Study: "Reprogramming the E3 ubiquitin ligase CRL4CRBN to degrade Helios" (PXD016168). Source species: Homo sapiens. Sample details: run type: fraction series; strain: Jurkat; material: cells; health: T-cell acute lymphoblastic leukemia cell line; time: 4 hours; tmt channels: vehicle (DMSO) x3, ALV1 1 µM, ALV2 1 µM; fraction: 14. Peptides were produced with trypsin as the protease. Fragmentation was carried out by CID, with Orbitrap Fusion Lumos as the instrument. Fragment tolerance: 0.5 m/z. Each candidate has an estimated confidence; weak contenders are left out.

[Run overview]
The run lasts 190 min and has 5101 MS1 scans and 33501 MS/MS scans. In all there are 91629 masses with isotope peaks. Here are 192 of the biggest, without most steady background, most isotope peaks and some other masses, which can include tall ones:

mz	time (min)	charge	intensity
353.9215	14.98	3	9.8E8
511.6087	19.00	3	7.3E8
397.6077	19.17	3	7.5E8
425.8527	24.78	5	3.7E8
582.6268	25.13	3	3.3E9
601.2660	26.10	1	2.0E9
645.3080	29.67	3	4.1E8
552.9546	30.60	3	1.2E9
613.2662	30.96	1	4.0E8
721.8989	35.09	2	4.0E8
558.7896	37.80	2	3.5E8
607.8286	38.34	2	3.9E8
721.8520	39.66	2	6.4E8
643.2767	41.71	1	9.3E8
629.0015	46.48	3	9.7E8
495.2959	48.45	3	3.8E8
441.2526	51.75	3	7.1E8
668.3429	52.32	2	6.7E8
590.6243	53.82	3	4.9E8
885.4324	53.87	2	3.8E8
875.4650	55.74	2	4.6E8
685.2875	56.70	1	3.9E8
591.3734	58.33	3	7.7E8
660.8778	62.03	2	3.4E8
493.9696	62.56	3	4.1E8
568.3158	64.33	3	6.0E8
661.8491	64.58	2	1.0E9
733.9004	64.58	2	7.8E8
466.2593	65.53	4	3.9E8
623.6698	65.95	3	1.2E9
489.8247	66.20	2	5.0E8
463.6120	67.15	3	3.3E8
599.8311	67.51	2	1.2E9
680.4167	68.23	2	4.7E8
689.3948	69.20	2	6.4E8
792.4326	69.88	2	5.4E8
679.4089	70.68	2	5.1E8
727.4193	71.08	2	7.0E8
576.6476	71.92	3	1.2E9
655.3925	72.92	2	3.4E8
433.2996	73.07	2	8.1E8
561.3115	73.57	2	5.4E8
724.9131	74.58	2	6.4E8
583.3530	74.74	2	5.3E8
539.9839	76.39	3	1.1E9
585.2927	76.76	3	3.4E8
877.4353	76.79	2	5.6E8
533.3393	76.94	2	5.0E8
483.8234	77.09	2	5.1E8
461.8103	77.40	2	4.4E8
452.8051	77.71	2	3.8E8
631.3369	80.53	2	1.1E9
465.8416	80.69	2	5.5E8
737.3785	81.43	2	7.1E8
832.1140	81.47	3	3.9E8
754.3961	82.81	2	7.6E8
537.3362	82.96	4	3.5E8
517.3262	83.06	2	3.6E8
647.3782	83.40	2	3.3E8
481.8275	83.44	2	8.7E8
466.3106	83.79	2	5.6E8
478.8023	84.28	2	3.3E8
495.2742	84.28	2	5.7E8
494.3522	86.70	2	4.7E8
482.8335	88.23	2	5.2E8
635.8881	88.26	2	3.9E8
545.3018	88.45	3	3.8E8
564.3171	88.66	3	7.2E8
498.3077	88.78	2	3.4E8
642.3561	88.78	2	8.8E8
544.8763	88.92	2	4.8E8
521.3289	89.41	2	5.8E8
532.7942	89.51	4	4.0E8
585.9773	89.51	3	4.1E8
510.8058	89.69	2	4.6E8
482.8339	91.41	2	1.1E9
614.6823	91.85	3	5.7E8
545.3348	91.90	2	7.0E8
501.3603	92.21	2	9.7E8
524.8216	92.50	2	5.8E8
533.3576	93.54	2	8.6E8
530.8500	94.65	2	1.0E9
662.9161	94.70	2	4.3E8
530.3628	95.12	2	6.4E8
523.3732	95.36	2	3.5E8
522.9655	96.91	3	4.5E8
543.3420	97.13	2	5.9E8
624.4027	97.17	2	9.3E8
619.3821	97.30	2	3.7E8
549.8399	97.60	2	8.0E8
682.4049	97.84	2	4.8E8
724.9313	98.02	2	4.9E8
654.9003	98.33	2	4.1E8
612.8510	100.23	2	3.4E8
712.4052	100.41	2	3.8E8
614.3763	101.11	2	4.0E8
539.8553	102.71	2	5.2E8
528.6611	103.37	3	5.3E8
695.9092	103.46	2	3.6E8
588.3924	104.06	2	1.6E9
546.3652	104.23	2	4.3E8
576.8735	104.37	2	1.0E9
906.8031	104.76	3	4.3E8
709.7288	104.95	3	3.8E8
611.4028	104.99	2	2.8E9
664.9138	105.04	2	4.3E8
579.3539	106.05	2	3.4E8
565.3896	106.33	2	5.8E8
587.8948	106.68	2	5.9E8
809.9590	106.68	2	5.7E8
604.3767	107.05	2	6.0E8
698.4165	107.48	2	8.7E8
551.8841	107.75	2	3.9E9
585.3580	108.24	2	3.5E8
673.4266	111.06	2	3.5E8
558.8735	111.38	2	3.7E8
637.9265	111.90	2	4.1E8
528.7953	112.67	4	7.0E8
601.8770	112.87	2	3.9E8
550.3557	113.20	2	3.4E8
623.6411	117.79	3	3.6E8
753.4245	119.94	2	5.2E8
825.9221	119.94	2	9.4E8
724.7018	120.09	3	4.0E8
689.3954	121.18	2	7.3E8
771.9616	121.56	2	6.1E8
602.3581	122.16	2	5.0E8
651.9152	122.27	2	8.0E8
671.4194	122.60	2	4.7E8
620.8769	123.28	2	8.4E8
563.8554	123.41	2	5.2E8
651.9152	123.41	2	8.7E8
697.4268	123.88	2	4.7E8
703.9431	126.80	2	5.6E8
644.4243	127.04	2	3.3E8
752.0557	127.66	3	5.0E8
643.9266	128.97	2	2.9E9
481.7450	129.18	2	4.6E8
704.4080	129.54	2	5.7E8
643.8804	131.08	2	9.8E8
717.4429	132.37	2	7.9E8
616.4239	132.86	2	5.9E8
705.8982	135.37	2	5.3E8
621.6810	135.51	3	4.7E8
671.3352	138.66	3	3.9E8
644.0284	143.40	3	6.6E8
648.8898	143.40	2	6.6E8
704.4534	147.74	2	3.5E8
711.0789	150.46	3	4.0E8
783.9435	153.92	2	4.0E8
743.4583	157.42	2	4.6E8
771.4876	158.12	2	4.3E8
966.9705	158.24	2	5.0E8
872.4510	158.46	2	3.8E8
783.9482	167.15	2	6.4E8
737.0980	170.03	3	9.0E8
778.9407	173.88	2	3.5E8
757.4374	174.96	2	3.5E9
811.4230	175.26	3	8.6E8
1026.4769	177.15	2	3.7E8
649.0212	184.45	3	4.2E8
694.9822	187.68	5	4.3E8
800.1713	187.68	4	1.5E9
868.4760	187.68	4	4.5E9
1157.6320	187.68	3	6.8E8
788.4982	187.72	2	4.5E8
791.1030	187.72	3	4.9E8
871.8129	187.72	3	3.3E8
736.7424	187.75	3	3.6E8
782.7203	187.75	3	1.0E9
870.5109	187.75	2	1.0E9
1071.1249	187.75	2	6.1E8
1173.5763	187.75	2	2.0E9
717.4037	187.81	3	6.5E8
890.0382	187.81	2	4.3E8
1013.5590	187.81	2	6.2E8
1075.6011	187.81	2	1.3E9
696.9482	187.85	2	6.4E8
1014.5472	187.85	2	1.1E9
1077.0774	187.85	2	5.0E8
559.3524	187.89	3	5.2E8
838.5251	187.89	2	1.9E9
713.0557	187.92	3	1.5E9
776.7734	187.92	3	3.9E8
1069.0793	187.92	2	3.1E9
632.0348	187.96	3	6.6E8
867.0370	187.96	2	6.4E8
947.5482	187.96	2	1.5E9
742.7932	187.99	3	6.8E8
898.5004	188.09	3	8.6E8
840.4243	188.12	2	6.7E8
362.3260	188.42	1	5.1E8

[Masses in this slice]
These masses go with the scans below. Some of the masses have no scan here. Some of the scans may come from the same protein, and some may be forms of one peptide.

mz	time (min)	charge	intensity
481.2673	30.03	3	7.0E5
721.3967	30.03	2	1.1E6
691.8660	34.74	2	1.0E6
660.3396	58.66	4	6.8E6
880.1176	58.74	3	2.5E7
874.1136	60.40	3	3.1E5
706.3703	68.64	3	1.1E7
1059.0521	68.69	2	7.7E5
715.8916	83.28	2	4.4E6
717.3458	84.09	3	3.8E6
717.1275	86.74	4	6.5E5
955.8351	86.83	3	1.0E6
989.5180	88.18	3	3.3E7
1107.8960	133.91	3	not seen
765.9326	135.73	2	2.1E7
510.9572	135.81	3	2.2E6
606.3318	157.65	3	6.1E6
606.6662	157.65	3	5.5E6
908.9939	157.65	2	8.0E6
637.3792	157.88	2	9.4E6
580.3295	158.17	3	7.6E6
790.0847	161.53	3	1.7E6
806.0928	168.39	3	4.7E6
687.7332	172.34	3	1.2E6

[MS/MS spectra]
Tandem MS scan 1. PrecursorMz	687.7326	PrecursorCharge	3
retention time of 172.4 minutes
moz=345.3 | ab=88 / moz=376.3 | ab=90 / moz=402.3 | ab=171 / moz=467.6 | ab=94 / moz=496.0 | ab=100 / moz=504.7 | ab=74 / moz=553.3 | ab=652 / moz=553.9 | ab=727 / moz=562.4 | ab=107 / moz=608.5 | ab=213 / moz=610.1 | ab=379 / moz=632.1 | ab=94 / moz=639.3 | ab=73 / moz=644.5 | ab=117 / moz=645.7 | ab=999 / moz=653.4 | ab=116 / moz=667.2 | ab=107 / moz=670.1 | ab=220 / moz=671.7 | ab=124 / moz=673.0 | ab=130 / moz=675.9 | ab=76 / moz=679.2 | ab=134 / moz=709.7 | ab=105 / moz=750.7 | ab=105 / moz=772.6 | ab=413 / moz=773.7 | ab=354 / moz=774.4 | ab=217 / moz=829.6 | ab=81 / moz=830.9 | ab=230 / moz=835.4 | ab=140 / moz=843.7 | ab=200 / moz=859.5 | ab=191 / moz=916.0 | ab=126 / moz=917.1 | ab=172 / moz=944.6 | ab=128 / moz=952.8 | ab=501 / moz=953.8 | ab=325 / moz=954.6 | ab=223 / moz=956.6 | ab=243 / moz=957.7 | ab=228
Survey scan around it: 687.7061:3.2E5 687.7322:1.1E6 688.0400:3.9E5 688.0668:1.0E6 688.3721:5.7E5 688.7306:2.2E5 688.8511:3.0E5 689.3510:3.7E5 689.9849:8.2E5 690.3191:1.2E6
Proposed peptides: unassigned

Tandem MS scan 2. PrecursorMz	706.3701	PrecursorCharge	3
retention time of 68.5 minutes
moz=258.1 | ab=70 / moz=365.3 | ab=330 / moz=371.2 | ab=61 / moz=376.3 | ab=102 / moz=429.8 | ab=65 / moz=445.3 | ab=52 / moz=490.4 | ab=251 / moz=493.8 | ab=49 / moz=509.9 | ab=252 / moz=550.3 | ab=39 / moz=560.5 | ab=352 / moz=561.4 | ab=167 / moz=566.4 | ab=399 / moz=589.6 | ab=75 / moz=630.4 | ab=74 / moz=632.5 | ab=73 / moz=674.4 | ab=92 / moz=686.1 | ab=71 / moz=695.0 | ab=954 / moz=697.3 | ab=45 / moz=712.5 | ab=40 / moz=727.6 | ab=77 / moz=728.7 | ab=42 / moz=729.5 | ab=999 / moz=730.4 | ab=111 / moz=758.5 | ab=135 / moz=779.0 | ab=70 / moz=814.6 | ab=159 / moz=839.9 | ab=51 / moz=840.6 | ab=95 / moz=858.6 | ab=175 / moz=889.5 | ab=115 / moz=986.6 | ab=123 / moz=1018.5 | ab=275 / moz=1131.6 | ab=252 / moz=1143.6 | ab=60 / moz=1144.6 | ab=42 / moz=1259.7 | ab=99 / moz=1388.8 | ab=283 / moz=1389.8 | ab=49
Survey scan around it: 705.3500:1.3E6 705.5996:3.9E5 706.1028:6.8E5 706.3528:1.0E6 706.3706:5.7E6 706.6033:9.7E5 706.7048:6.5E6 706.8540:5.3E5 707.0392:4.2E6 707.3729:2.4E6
Proposed peptides: {"(tmt)-EQEAAMEIQEPAANK(tmt)": 0.99}
Protein: PHD finger protein 3 (PHF3, Q92576)
Peak annotations: 365.3 is y5^2 | 376.3 is y1 | 429.8 is y6^2 | 445.3 is b6^2 | 490.4 is y2 | 493.8 is y7^2 | 509.9 is b7^2 | 550.3 is y8^2 | 561.4 is y3 | 566.4 is b8^2 | 630.4 is b9^2 | 632.5 is y4 | 686.1 is b10-H2O^2 | 695.0 is b10^2 | 712.5 is y5-NH3 | 729.5 is y5 | 730.4 is y5 isotope | 758.5 is b5 | 779.0 is b12^2 | 814.6 is b13^2 | 840.6 is y6-H2O | 858.6 is y6 | 889.5 is b6 | 986.6 is y7 | 1018.5 is b7 | 1131.6 is b8 | 1259.7 is b9 | 1388.8 is b10 | 1389.8 is b10 isotope

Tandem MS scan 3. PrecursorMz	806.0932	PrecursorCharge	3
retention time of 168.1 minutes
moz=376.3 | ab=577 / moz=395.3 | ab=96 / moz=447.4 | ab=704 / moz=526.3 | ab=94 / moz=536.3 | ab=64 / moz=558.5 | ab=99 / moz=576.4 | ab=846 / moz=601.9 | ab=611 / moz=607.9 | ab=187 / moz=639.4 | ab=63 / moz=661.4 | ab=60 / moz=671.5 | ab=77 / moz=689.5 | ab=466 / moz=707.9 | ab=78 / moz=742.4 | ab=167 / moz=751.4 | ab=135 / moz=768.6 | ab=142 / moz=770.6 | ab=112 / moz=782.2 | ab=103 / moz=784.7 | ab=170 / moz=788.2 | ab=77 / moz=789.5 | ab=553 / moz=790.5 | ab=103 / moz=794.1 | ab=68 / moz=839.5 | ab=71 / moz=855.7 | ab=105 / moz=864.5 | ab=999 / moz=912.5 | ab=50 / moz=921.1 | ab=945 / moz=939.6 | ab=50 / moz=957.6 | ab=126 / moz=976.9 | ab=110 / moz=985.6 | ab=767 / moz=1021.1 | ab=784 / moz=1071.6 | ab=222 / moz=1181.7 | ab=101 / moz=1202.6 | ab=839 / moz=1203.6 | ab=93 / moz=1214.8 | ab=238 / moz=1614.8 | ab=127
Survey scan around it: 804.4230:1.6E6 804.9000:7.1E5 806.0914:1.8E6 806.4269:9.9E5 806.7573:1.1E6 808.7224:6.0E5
Proposed peptides: {"(tmt)-GQMDQPANMPDSILLEAK(tmt)": 0.99}
Protein: Pogo transposable element with ZNF domain (POGZ, Q7Z3K3)
Peak annotations: 376.3 is y1 | 395.3 is b5^2 | 447.4 is y2 | 536.3 is b8^2 | 558.5 is y3-H2O | 576.4 is y3 | 601.9 is b9^2 | 607.9 is y9^2 | 661.4 is b4 | 671.5 is y4-H2O | 689.5 is y4 | 707.9 is b11^2 | 742.4 is b12-H2O^2 | 751.4 is b12^2 | 789.5 is b5 | 790.5 is b5 isotope | 855.7 is b14-H2O^2 | 864.5 is b14^2 | 921.1 is b15^2 | 939.6 is b7-H2O | 957.6 is b7 | 985.6 is b16^2 | 1021.1 is b17^2 | 1071.6 is b8 | 1202.6 is b9 | 1203.6 is b9 isotope | 1214.8 is y9 | 1614.8 is b13

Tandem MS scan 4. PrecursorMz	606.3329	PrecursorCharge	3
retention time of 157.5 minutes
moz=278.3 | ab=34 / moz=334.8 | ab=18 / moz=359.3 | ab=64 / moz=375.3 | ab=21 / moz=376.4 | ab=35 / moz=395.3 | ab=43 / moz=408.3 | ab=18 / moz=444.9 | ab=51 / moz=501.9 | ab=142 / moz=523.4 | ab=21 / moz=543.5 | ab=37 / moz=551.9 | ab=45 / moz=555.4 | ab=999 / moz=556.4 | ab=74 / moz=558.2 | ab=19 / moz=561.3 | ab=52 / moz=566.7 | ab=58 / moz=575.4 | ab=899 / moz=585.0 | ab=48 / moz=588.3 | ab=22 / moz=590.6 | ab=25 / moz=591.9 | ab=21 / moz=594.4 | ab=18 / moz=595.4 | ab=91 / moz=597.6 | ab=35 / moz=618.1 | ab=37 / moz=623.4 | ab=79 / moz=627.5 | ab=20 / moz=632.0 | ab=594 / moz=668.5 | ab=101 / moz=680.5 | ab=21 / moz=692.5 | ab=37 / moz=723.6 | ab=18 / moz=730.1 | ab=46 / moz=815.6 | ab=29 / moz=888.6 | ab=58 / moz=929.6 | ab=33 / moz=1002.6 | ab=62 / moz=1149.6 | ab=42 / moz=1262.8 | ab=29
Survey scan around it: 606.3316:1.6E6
Proposed peptides: {"(tmt)-YSDPPVNFLPVPSR": 0.99}
Protein: Putative ATP-dependent RNA helicase DHX57 (DHX57, Q6P158)
Peak annotations: 278.3 is y5^2 | 359.3 is y3 | 501.9 is b7^2 | 555.4 is y5 | 556.4 is y5 isotope | 575.4 is b8^2 | 595.4 is b3 | 632.0 is b9^2 | 668.5 is y6 | 680.5 is b10^2 | 692.5 is b4 | 730.1 is b11^2 | 815.6 is y7 | 888.6 is b6 | 929.6 is y8 | 1002.6 is b7 | 1149.6 is b8 | 1262.8 is b9

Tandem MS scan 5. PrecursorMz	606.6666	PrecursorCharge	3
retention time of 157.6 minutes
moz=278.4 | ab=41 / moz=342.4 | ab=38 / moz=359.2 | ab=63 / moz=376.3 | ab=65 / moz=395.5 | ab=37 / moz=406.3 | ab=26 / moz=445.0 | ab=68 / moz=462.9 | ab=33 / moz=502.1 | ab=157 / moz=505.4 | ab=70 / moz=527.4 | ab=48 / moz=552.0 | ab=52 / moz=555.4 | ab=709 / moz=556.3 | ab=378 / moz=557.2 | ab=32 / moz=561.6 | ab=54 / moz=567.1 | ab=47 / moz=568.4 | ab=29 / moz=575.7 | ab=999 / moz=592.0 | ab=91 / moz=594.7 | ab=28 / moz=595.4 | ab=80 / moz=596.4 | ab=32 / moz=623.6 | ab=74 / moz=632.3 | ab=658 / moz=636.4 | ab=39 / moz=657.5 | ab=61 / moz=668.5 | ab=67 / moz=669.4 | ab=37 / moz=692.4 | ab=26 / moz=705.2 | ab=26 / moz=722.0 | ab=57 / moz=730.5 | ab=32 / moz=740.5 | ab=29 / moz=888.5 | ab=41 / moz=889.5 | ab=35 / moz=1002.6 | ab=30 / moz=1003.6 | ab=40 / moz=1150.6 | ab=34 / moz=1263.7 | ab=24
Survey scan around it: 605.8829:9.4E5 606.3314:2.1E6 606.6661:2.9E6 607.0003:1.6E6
Proposed peptides: {"(tmt)-YSDPPVNFLPVPSR as its M+1 isotope": 0.80, "(tmt)-YSDPPVN(deam)FLPVPSR": 0.15}
The 1 Da shift has two readings: isotope or deamidation.
Protein: Putative ATP-dependent RNA helicase DHX57 (DHX57, Q6P158)
Peak annotations (top candidate): 278.4 is y5^2 | 359.2 is y3 | 502.1 is b7^2 | 555.4 is y5 | 575.7 is b8^2 | 595.4 is b3 | 596.4 is b3 isotope | 632.3 is b9^2 | 668.5 is y6 | 692.4 is b4 | 888.5 is b6 | 1002.6 is b7

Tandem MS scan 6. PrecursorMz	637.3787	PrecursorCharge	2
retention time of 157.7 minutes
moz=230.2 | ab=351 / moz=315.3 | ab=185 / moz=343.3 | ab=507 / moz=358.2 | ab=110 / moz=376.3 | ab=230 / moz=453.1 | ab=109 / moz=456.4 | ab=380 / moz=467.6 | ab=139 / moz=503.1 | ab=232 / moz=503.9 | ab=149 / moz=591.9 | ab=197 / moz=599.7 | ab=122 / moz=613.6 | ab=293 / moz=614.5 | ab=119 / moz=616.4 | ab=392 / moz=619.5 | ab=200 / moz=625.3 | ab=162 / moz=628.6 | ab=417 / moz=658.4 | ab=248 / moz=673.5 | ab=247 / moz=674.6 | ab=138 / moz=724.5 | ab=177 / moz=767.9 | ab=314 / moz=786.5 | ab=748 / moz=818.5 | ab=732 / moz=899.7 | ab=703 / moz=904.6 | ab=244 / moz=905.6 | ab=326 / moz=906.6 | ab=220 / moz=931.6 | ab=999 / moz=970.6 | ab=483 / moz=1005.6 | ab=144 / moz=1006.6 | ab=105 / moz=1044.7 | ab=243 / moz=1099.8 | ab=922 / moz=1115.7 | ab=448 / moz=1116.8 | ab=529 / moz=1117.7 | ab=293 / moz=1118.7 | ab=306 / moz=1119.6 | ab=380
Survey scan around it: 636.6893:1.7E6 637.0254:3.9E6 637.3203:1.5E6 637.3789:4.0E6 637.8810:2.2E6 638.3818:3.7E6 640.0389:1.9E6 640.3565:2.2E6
Proposed peptides: {"(tmt)-LLC(cam)GLLAER": 0.99}
Protein: Macrophage migration inhibitory factor (MIF, P14174)
Peak annotations: 315.3 is a1 | 343.3 is b1 | 358.2 is y3-NH3 | 456.4 is b2 | 616.4 is b3 | 628.6 is precursor-H2O^2 | 658.4 is y6 | 673.5 is b4 | 674.6 is b4 isotope | 786.5 is b5 | 818.5 is y7 | 899.7 is b6 | 931.6 is y8 | 970.6 is b7 | 1099.8 is b8

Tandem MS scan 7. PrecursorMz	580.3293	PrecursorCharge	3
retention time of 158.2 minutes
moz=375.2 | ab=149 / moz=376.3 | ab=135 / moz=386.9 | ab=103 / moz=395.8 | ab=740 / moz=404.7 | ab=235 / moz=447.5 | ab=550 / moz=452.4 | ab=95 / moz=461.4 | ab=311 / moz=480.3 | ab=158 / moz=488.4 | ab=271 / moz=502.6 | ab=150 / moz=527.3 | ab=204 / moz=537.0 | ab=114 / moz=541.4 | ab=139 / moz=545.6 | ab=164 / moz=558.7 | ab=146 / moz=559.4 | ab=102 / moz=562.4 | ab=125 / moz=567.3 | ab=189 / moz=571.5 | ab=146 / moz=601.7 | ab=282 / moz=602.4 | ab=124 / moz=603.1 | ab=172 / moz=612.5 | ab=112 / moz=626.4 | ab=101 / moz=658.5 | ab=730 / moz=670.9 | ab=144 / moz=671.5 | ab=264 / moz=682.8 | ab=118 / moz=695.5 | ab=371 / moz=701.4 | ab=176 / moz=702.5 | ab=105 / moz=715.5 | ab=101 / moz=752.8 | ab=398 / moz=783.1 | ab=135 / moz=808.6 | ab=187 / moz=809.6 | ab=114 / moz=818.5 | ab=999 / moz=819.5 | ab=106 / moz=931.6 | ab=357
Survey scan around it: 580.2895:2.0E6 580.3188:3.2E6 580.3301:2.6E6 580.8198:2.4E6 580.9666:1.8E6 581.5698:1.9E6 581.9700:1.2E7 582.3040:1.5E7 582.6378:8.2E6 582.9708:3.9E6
Against scan 6, this peptide measures about 465.22 Da heavier. Shared peaks include scan 6's y6, y7 and y8. Shifted by that mass: that scan's b1 to 808.6 (b5 here).
Proposed peptides: {"SYSK(tmt)LLC(cam)GLLAER": 0.99}
Protein: Macrophage migration inhibitory factor (MIF, P14174)
Peak annotations: 375.2 is y3 | 452.4 is b6-H2O^2 | 461.4 is b6^2 | 488.4 is y4 | 541.4 is b7^2 | 626.4 is b9^2 | 658.5 is y6 | 695.5 is b4 | 701.4 is y10^2 | 783.1 is b12^2 | 808.6 is b5 | 809.6 is b5 isotope | 818.5 is y7 | 819.5 is y7 isotope | 931.6 is y8

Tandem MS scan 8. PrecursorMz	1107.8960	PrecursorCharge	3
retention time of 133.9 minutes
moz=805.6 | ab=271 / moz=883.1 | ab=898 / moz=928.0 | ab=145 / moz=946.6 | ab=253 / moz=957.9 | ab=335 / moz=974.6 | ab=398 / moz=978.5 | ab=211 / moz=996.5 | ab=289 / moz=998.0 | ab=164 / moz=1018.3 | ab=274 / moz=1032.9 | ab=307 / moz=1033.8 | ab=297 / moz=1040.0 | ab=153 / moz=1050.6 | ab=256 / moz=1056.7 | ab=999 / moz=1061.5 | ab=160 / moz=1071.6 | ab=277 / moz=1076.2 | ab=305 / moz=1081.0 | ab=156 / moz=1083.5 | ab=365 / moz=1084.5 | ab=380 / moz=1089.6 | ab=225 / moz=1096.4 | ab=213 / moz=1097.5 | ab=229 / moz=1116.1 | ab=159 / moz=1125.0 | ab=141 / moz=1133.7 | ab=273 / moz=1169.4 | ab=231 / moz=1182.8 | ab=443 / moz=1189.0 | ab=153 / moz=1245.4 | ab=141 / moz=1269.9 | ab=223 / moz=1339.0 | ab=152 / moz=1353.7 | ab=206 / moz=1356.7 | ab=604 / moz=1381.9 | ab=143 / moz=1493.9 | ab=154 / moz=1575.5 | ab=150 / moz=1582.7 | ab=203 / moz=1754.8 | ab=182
Proposed peptides: {"(tmt)-NSGQIEVVPEVSVSSSHSSVSSC(cam)LEMK(tmt)": 0.90}
Protein: PHD finger protein 3 (PHF3, Q92576)
Peak annotations: 974.6 is b17-H2O^2 | 978.5 is y6-H2O | 996.5 is y6 | 1018.3 is b18-H2O^2 | 1056.7 is b8 | 1061.5 is b19-H2O^2 | 1076.2 is y18-H2O^2 | 1083.5 is y7 | 1133.7 is y19^2 | 1182.8 is y8 | 1269.9 is y9 | 1353.7 is y23^2 | 1356.7 is y10 | 1381.9 is b11 | 1493.9 is y11 | 1754.8 is y14

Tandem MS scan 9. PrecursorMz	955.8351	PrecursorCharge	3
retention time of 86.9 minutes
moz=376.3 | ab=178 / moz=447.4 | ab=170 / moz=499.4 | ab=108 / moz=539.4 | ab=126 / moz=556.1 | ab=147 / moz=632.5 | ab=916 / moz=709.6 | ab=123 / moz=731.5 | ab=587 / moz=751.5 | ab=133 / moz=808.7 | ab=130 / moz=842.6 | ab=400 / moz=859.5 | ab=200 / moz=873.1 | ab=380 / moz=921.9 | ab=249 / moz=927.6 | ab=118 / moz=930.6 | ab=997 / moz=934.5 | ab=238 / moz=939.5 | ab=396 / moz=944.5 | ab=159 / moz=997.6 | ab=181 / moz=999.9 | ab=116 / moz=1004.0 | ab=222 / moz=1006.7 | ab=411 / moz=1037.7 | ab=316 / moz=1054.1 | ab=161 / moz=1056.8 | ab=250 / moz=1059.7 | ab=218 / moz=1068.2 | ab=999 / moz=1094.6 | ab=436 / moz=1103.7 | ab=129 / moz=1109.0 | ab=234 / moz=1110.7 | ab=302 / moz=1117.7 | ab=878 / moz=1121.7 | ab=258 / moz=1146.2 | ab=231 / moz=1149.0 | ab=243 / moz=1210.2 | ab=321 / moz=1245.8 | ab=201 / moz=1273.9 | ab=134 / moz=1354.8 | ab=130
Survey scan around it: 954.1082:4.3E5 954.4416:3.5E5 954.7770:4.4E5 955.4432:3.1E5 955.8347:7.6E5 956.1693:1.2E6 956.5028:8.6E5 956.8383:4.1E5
Proposed peptides: {"(tmt)-SRPENAIIYNNNEDFQVGQAK(tmt)": 0.99}
Protein: Transketolase (TKT, P29401)
Peak annotations: 376.3 is y1 | 447.4 is y2 | 499.4 is b7^2 | 556.1 is b8^2 | 632.5 is y4 | 731.5 is y5 | 751.5 is b11^2 | 808.7 is b12^2 | 842.6 is y6-NH3 | 859.5 is y6 | 873.1 is b13^2 | 930.6 is b14^2 | 997.6 is b7 | 1004.0 is b15^2 | 1006.7 is y7 | 1068.2 is b16^2 | 1103.7 is y8-H2O | 1110.7 is b8 | 1117.7 is b17^2 | 1121.7 is y8 | 1146.2 is b18^2 | 1149.0 is y18^2 | 1210.2 is b19^2 | 1245.8 is b20^2 or a9 | 1273.9 is b9

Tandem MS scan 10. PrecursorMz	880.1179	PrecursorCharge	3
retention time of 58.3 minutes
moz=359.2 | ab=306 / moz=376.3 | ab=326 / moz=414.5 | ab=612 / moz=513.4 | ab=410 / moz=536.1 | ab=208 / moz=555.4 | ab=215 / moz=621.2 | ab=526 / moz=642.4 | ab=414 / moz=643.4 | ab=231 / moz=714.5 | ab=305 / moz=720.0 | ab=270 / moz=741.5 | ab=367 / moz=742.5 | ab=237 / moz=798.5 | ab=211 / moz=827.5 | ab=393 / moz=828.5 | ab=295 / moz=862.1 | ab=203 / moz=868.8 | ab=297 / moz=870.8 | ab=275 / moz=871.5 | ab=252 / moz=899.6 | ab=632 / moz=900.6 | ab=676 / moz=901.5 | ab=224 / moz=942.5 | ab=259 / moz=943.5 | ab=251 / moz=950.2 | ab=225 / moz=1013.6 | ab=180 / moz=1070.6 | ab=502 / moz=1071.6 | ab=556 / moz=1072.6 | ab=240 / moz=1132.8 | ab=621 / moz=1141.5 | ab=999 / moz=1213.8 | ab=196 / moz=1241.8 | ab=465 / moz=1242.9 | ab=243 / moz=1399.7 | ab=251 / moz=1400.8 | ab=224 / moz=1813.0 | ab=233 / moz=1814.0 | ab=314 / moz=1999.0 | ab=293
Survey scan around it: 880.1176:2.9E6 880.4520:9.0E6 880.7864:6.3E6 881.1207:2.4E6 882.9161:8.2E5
Proposed peptides: {"(tmt)-EPVSVGTPSEGEGLGADGQEHK(tmt)": 0.99}
Protein: SURP and G-patch domain-containing protein 2 (SUGP2, Q8IX01)
Peak annotations: 359.2 is b1 | 376.3 is y1 | 414.5 is y5^2 | 513.4 is y2 | 536.1 is y8^2 | 555.4 is b3 | 621.2 is y10^2 | 642.4 is y3 or b4 | 741.5 is b5 | 798.5 is b6 | 827.5 is y5 | 870.8 is y15^2 | 871.5 is a7 | 899.6 is b7 | 942.5 is y6 | 1013.6 is y7 | 1070.6 is y8

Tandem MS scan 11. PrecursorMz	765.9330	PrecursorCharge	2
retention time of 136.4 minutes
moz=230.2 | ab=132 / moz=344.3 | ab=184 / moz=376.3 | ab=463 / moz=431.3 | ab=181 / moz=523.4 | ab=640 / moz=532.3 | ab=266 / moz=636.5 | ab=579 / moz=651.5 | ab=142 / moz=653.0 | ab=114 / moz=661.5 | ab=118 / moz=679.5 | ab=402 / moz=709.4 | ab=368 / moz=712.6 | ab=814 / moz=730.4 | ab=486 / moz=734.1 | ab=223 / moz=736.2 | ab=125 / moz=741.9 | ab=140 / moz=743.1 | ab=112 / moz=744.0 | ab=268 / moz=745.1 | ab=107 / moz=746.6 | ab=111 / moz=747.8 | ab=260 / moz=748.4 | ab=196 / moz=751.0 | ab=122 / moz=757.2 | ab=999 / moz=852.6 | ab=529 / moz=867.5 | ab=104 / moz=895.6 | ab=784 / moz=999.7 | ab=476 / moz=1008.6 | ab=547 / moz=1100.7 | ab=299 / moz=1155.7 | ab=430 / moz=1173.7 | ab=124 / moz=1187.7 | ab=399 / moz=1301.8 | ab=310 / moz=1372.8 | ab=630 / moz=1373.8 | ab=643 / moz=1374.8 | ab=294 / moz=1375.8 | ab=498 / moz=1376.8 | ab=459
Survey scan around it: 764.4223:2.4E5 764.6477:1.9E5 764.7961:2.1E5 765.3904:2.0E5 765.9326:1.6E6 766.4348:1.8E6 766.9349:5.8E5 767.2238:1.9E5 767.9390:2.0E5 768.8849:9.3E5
Proposed peptides: {"(tmt)-NSTFSEIFK(tmt)": 0.99}
Protein: Transketolase (TKT, P29401)
Peak annotations: 344.3 is b1 | 376.3 is y1 | 431.3 is b2 | 523.4 is y2 | 532.3 is b3 | 636.5 is y3 | 651.5 is a4 | 661.5 is b4-H2O | 679.5 is b4 | 748.4 is b5-H2O | 757.2 is precursor-H2O^2 | 852.6 is y5 | 895.6 is b6 | 999.7 is y6 | 1008.6 is b7 | 1100.7 is y7 | 1155.7 is b8 | 1187.7 is y8

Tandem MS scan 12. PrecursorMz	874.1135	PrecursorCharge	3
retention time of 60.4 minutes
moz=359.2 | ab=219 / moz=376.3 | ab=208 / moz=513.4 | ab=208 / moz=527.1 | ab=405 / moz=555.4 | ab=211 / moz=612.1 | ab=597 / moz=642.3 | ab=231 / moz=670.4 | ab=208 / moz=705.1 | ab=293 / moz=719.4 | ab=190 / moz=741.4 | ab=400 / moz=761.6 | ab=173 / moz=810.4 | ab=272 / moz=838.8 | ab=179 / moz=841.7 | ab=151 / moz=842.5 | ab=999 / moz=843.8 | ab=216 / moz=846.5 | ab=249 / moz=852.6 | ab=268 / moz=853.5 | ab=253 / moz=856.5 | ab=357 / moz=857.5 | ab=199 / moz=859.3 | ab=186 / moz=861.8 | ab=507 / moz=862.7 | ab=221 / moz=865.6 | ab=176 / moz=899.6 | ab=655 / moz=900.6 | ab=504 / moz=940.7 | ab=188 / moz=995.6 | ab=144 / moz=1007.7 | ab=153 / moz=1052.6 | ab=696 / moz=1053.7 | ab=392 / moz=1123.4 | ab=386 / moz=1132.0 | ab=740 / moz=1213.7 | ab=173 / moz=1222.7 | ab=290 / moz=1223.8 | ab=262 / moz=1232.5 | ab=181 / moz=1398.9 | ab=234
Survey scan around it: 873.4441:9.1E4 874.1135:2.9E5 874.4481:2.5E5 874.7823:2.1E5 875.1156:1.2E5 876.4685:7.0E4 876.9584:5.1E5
Relative to scan 10, the neutral mass is about 18.01 Da lighter. Shared peaks include scan 10's b1, b3, b5, b7, y1 and y2. Moved by the same mass, divided by the ion's charge: that scan's y7 to 995.6, y8 to 1052.6, y8^2 to 527.1, y10^2 to 612.1, y15^2 to 861.8.
Proposed peptides: {"(tmt)-EPVSVGTPSEGEGLGAD(-h2o)GQEHK(tmt)": 0.80, "(tmt)-EPVSVGTPSEGEGLGADGQE(-h2o)HK(tmt)": 0.05}
The peaks do not settle the modification site.
Protein: SURP and G-patch domain-containing protein 2 (SUGP2, Q8IX01)
Peak annotations (top candidate): 359.2 is b1 | 376.3 is y1 | 513.4 is y2 | 527.1 is y8^2 | 555.4 is b3 | 612.1 is y10^2 | 642.3 is y3 or b4 | 705.1 is y12^2 | 719.4 is b13-H2O^2 | 741.4 is b5 | 810.4 is y5-NH3 | 852.6 is y15-H2O^2 | 861.8 is y15^2 | 899.6 is b7 | 940.7 is y17^2 | 995.6 is y7 | 1052.6 is y8 | 1053.7 is y8 isotope | 1123.4 is b21^2 | 1132.0 is y21^2 | 1222.7 is y10 | 1223.8 is y10 isotope | 1398.9 is b12

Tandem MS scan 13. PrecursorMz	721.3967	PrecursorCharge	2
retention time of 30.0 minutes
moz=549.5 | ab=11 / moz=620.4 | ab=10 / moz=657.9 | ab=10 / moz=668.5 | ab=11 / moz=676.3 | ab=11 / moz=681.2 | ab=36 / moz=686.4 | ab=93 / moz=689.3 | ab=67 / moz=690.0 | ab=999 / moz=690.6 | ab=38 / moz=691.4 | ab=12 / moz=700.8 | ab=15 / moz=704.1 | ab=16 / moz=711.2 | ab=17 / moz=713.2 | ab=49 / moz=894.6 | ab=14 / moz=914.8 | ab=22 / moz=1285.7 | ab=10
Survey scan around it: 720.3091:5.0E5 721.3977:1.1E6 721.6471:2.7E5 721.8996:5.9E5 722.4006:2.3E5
Proposed peptides: {"(tmt)-YGVAANNM(ox)K(tmt)": 0.90}
Protein: PHD finger protein 3 (PHF3, Q92576)
Peak annotations: none

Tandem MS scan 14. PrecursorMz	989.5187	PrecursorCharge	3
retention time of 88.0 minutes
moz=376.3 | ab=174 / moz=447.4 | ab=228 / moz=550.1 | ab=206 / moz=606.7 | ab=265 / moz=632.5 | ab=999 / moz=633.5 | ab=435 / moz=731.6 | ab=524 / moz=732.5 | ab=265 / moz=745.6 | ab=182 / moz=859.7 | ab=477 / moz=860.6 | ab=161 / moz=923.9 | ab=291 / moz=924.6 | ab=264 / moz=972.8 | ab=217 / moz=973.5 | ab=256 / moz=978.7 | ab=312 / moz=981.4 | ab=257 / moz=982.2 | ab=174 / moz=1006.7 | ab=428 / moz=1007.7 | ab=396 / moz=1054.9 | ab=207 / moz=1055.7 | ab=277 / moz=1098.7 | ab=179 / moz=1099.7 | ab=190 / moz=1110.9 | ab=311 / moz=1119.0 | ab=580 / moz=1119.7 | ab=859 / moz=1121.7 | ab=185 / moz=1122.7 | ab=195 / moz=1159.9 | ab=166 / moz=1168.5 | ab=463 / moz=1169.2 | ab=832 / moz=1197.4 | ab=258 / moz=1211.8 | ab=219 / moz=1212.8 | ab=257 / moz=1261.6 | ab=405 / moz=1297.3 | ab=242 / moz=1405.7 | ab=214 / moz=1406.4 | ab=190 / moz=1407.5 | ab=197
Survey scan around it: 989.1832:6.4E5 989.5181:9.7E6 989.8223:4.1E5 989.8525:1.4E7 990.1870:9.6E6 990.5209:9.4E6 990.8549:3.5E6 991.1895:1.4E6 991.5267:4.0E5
Relative to scan 9, the neutral mass is about 101.05 Da heavier. Recurring here: that scan's y1, y2, y4, y5, y6, y7 and y8. Shifted by that mass, divided by the ion's charge: that scan's b7 to 1098.7 (b8 here), b7^2 to 550.1 (b8^2 here), b8 to 1211.8 (b9 here), b8^2 to 606.7 (b9^2 here), b13^2 to 923.9 (b14^2 here).
Proposed peptides: {"(tmt)-TSRPENAIIYNNNEDFQVGQAK(tmt)": 0.90}
Protein: Transketolase (TKT, P29401)
Peak annotations: 376.3 is y1 | 447.4 is y2 | 550.1 is b8^2 | 606.7 is b9^2 | 632.5 is y4 | 633.5 is y4 isotope | 731.6 is y5 | 732.5 is y5 isotope | 859.7 is y6 | 860.6 is y6 isotope | 923.9 is b14^2 | 981.4 is b15^2 | 1006.7 is y7 | 1054.9 is b16^2 | 1098.7 is b8 | 1119.0 is b17^2 | 1121.7 is y8 | 1168.5 is b18^2 | 1197.4 is y19^2 | 1211.8 is b9

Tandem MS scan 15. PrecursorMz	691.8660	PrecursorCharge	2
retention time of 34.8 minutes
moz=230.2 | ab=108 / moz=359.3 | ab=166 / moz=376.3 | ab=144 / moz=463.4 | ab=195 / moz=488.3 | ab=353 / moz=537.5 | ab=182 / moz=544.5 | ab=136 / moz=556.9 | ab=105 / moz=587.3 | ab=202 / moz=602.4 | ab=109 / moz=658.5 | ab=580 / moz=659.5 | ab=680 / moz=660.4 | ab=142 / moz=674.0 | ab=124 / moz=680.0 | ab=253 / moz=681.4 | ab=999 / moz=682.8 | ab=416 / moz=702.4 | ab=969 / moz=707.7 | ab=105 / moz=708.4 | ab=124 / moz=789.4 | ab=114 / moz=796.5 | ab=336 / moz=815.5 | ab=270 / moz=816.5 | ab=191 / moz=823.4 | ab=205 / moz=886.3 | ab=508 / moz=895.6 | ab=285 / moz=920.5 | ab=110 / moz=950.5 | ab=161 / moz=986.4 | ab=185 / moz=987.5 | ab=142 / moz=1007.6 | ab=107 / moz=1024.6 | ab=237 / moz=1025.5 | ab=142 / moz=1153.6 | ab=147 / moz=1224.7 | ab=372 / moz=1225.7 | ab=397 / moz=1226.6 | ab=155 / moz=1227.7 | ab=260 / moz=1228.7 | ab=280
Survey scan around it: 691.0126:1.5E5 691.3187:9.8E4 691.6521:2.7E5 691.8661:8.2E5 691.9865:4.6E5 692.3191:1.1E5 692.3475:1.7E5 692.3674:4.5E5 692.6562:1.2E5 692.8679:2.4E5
Proposed peptides: {"(tmt)-EEVDSMSK(tmt)": 0.99}
Protein: PHD finger protein 3 (PHF3, Q92576)
Peak annotations: 359.3 is b1 | 376.3 is y1 | 463.4 is y2 | 488.3 is b2 | 587.3 is b3 | 681.4 is y4 | 682.8 is precursor-H2O^2 | 702.4 is b4 | 789.4 is b5 | 796.5 is y5 | 895.6 is y6 | 920.5 is b6 | 1007.6 is b7 | 1024.6 is y7 | 1025.5 is y7 isotope

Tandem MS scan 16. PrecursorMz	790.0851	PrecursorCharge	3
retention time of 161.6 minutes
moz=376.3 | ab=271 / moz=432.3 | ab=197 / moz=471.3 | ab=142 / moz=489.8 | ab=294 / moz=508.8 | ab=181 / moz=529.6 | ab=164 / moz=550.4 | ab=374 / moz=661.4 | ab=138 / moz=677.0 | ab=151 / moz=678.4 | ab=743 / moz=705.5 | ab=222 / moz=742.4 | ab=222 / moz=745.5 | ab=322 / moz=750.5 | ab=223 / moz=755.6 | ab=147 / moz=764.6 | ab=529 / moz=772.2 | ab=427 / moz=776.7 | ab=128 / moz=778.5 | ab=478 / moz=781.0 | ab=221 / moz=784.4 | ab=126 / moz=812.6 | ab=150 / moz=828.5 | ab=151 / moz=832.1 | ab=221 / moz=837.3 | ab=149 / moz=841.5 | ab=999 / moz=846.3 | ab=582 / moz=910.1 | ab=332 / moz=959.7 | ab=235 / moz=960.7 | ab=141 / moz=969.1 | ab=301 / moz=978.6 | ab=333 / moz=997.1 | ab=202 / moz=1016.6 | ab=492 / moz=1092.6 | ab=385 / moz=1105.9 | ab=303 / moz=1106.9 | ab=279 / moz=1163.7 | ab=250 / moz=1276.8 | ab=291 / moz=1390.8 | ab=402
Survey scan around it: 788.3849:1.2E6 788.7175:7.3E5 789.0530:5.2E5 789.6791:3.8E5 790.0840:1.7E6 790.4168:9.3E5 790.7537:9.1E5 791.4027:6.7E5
Proposed peptides: {"(tmt)-SEESSAQGSALFLGGNEVK(tmt)": 0.45, "something unlisted": 0.55}
Protein: Erythroid differentiation-related factor 1 (EDRF1, Q3B7T1), if the peptide is right
Peak annotations: 376.3 is y1 | 784.4 is precursor-H2O^3 | 997.1 is b18^2 | 1092.6 is y8 or b9 | 1163.7 is b10 | 1276.8 is y10 or b11

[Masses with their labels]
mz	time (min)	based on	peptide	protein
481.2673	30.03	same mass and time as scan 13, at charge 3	(tmt)-YGVAANNM(ox)K(tmt)	PHF3
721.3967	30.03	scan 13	(tmt)-YGVAANNM(ox)K(tmt)	PHF3
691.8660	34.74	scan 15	(tmt)-EEVDSMSK(tmt)	PHF3
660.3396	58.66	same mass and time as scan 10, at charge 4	(tmt)-EPVSVGTPSEGEGLGADGQEHK(tmt)	SUGP2
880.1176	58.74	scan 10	(tmt)-EPVSVGTPSEGEGLGADGQEHK(tmt)	SUGP2
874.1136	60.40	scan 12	(tmt)-EPVSVGTPSEGEGLGAD(-h2o)GQEHK(tmt) (site uncertain)	SUGP2
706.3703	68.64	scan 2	(tmt)-EQEAAMEIQEPAANK(tmt)	PHF3
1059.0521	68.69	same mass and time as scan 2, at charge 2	(tmt)-EQEAAMEIQEPAANK(tmt)	PHF3
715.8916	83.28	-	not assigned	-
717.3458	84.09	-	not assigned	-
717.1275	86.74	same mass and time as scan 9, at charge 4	(tmt)-SRPENAIIYNNNEDFQVGQAK(tmt)	TKT
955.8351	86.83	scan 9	(tmt)-SRPENAIIYNNNEDFQVGQAK(tmt)	TKT
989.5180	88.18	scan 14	(tmt)-TSRPENAIIYNNNEDFQVGQAK(tmt)	TKT
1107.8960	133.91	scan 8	(tmt)-NSGQIEVVPEVSVSSSHSSVSSC(cam)LEMK(tmt)	PHF3
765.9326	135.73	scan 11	(tmt)-NSTFSEIFK(tmt)	TKT
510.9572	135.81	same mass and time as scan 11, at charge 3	(tmt)-NSTFSEIFK(tmt)	TKT
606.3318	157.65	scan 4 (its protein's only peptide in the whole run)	(tmt)-YSDPPVNFLPVPSR	DHX57 (rests on one peptide)
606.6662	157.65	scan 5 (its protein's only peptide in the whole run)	(tmt)-YSDPPVNFLPVPSR as its M+1 isotope (uncertain)	DHX57 (rests on one peptide)
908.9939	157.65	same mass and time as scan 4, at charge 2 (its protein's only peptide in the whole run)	(tmt)-YSDPPVNFLPVPSR	DHX57 (rests on one peptide)
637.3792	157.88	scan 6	(tmt)-LLC(cam)GLLAER	MIF
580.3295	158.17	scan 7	SYSK(tmt)LLC(cam)GLLAER	MIF
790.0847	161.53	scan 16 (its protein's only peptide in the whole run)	(tmt)-SEESSAQGSALFLGGNEVK(tmt) (only a guess)	EDRF1, if the peptide is right (rests on one peptide)
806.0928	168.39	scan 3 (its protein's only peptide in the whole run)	(tmt)-GQMDQPANMPDSILLEAK(tmt)	POGZ (rests on one peptide)
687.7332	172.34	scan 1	not assigned	-

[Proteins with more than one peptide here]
- Scans 2, 8, 13 and 15: 4 peptides of PHD finger protein 3 (PHF3, Q92576). These scans cover residues 203-229, 1069-1083, 1096-1103 and 1298-1306 of its 2039 residues.
- Scans 6 and 7: 2 peptides of Macrophage migration inhibitory factor (MIF, P14174). These scans cover residues 75-87 of its 115 residues.
- Scans 9, 11 and 14: 3 peptides of Transketolase (TKT, P29401). These scans cover residues 344-352 and 472-493 of its 623 residues.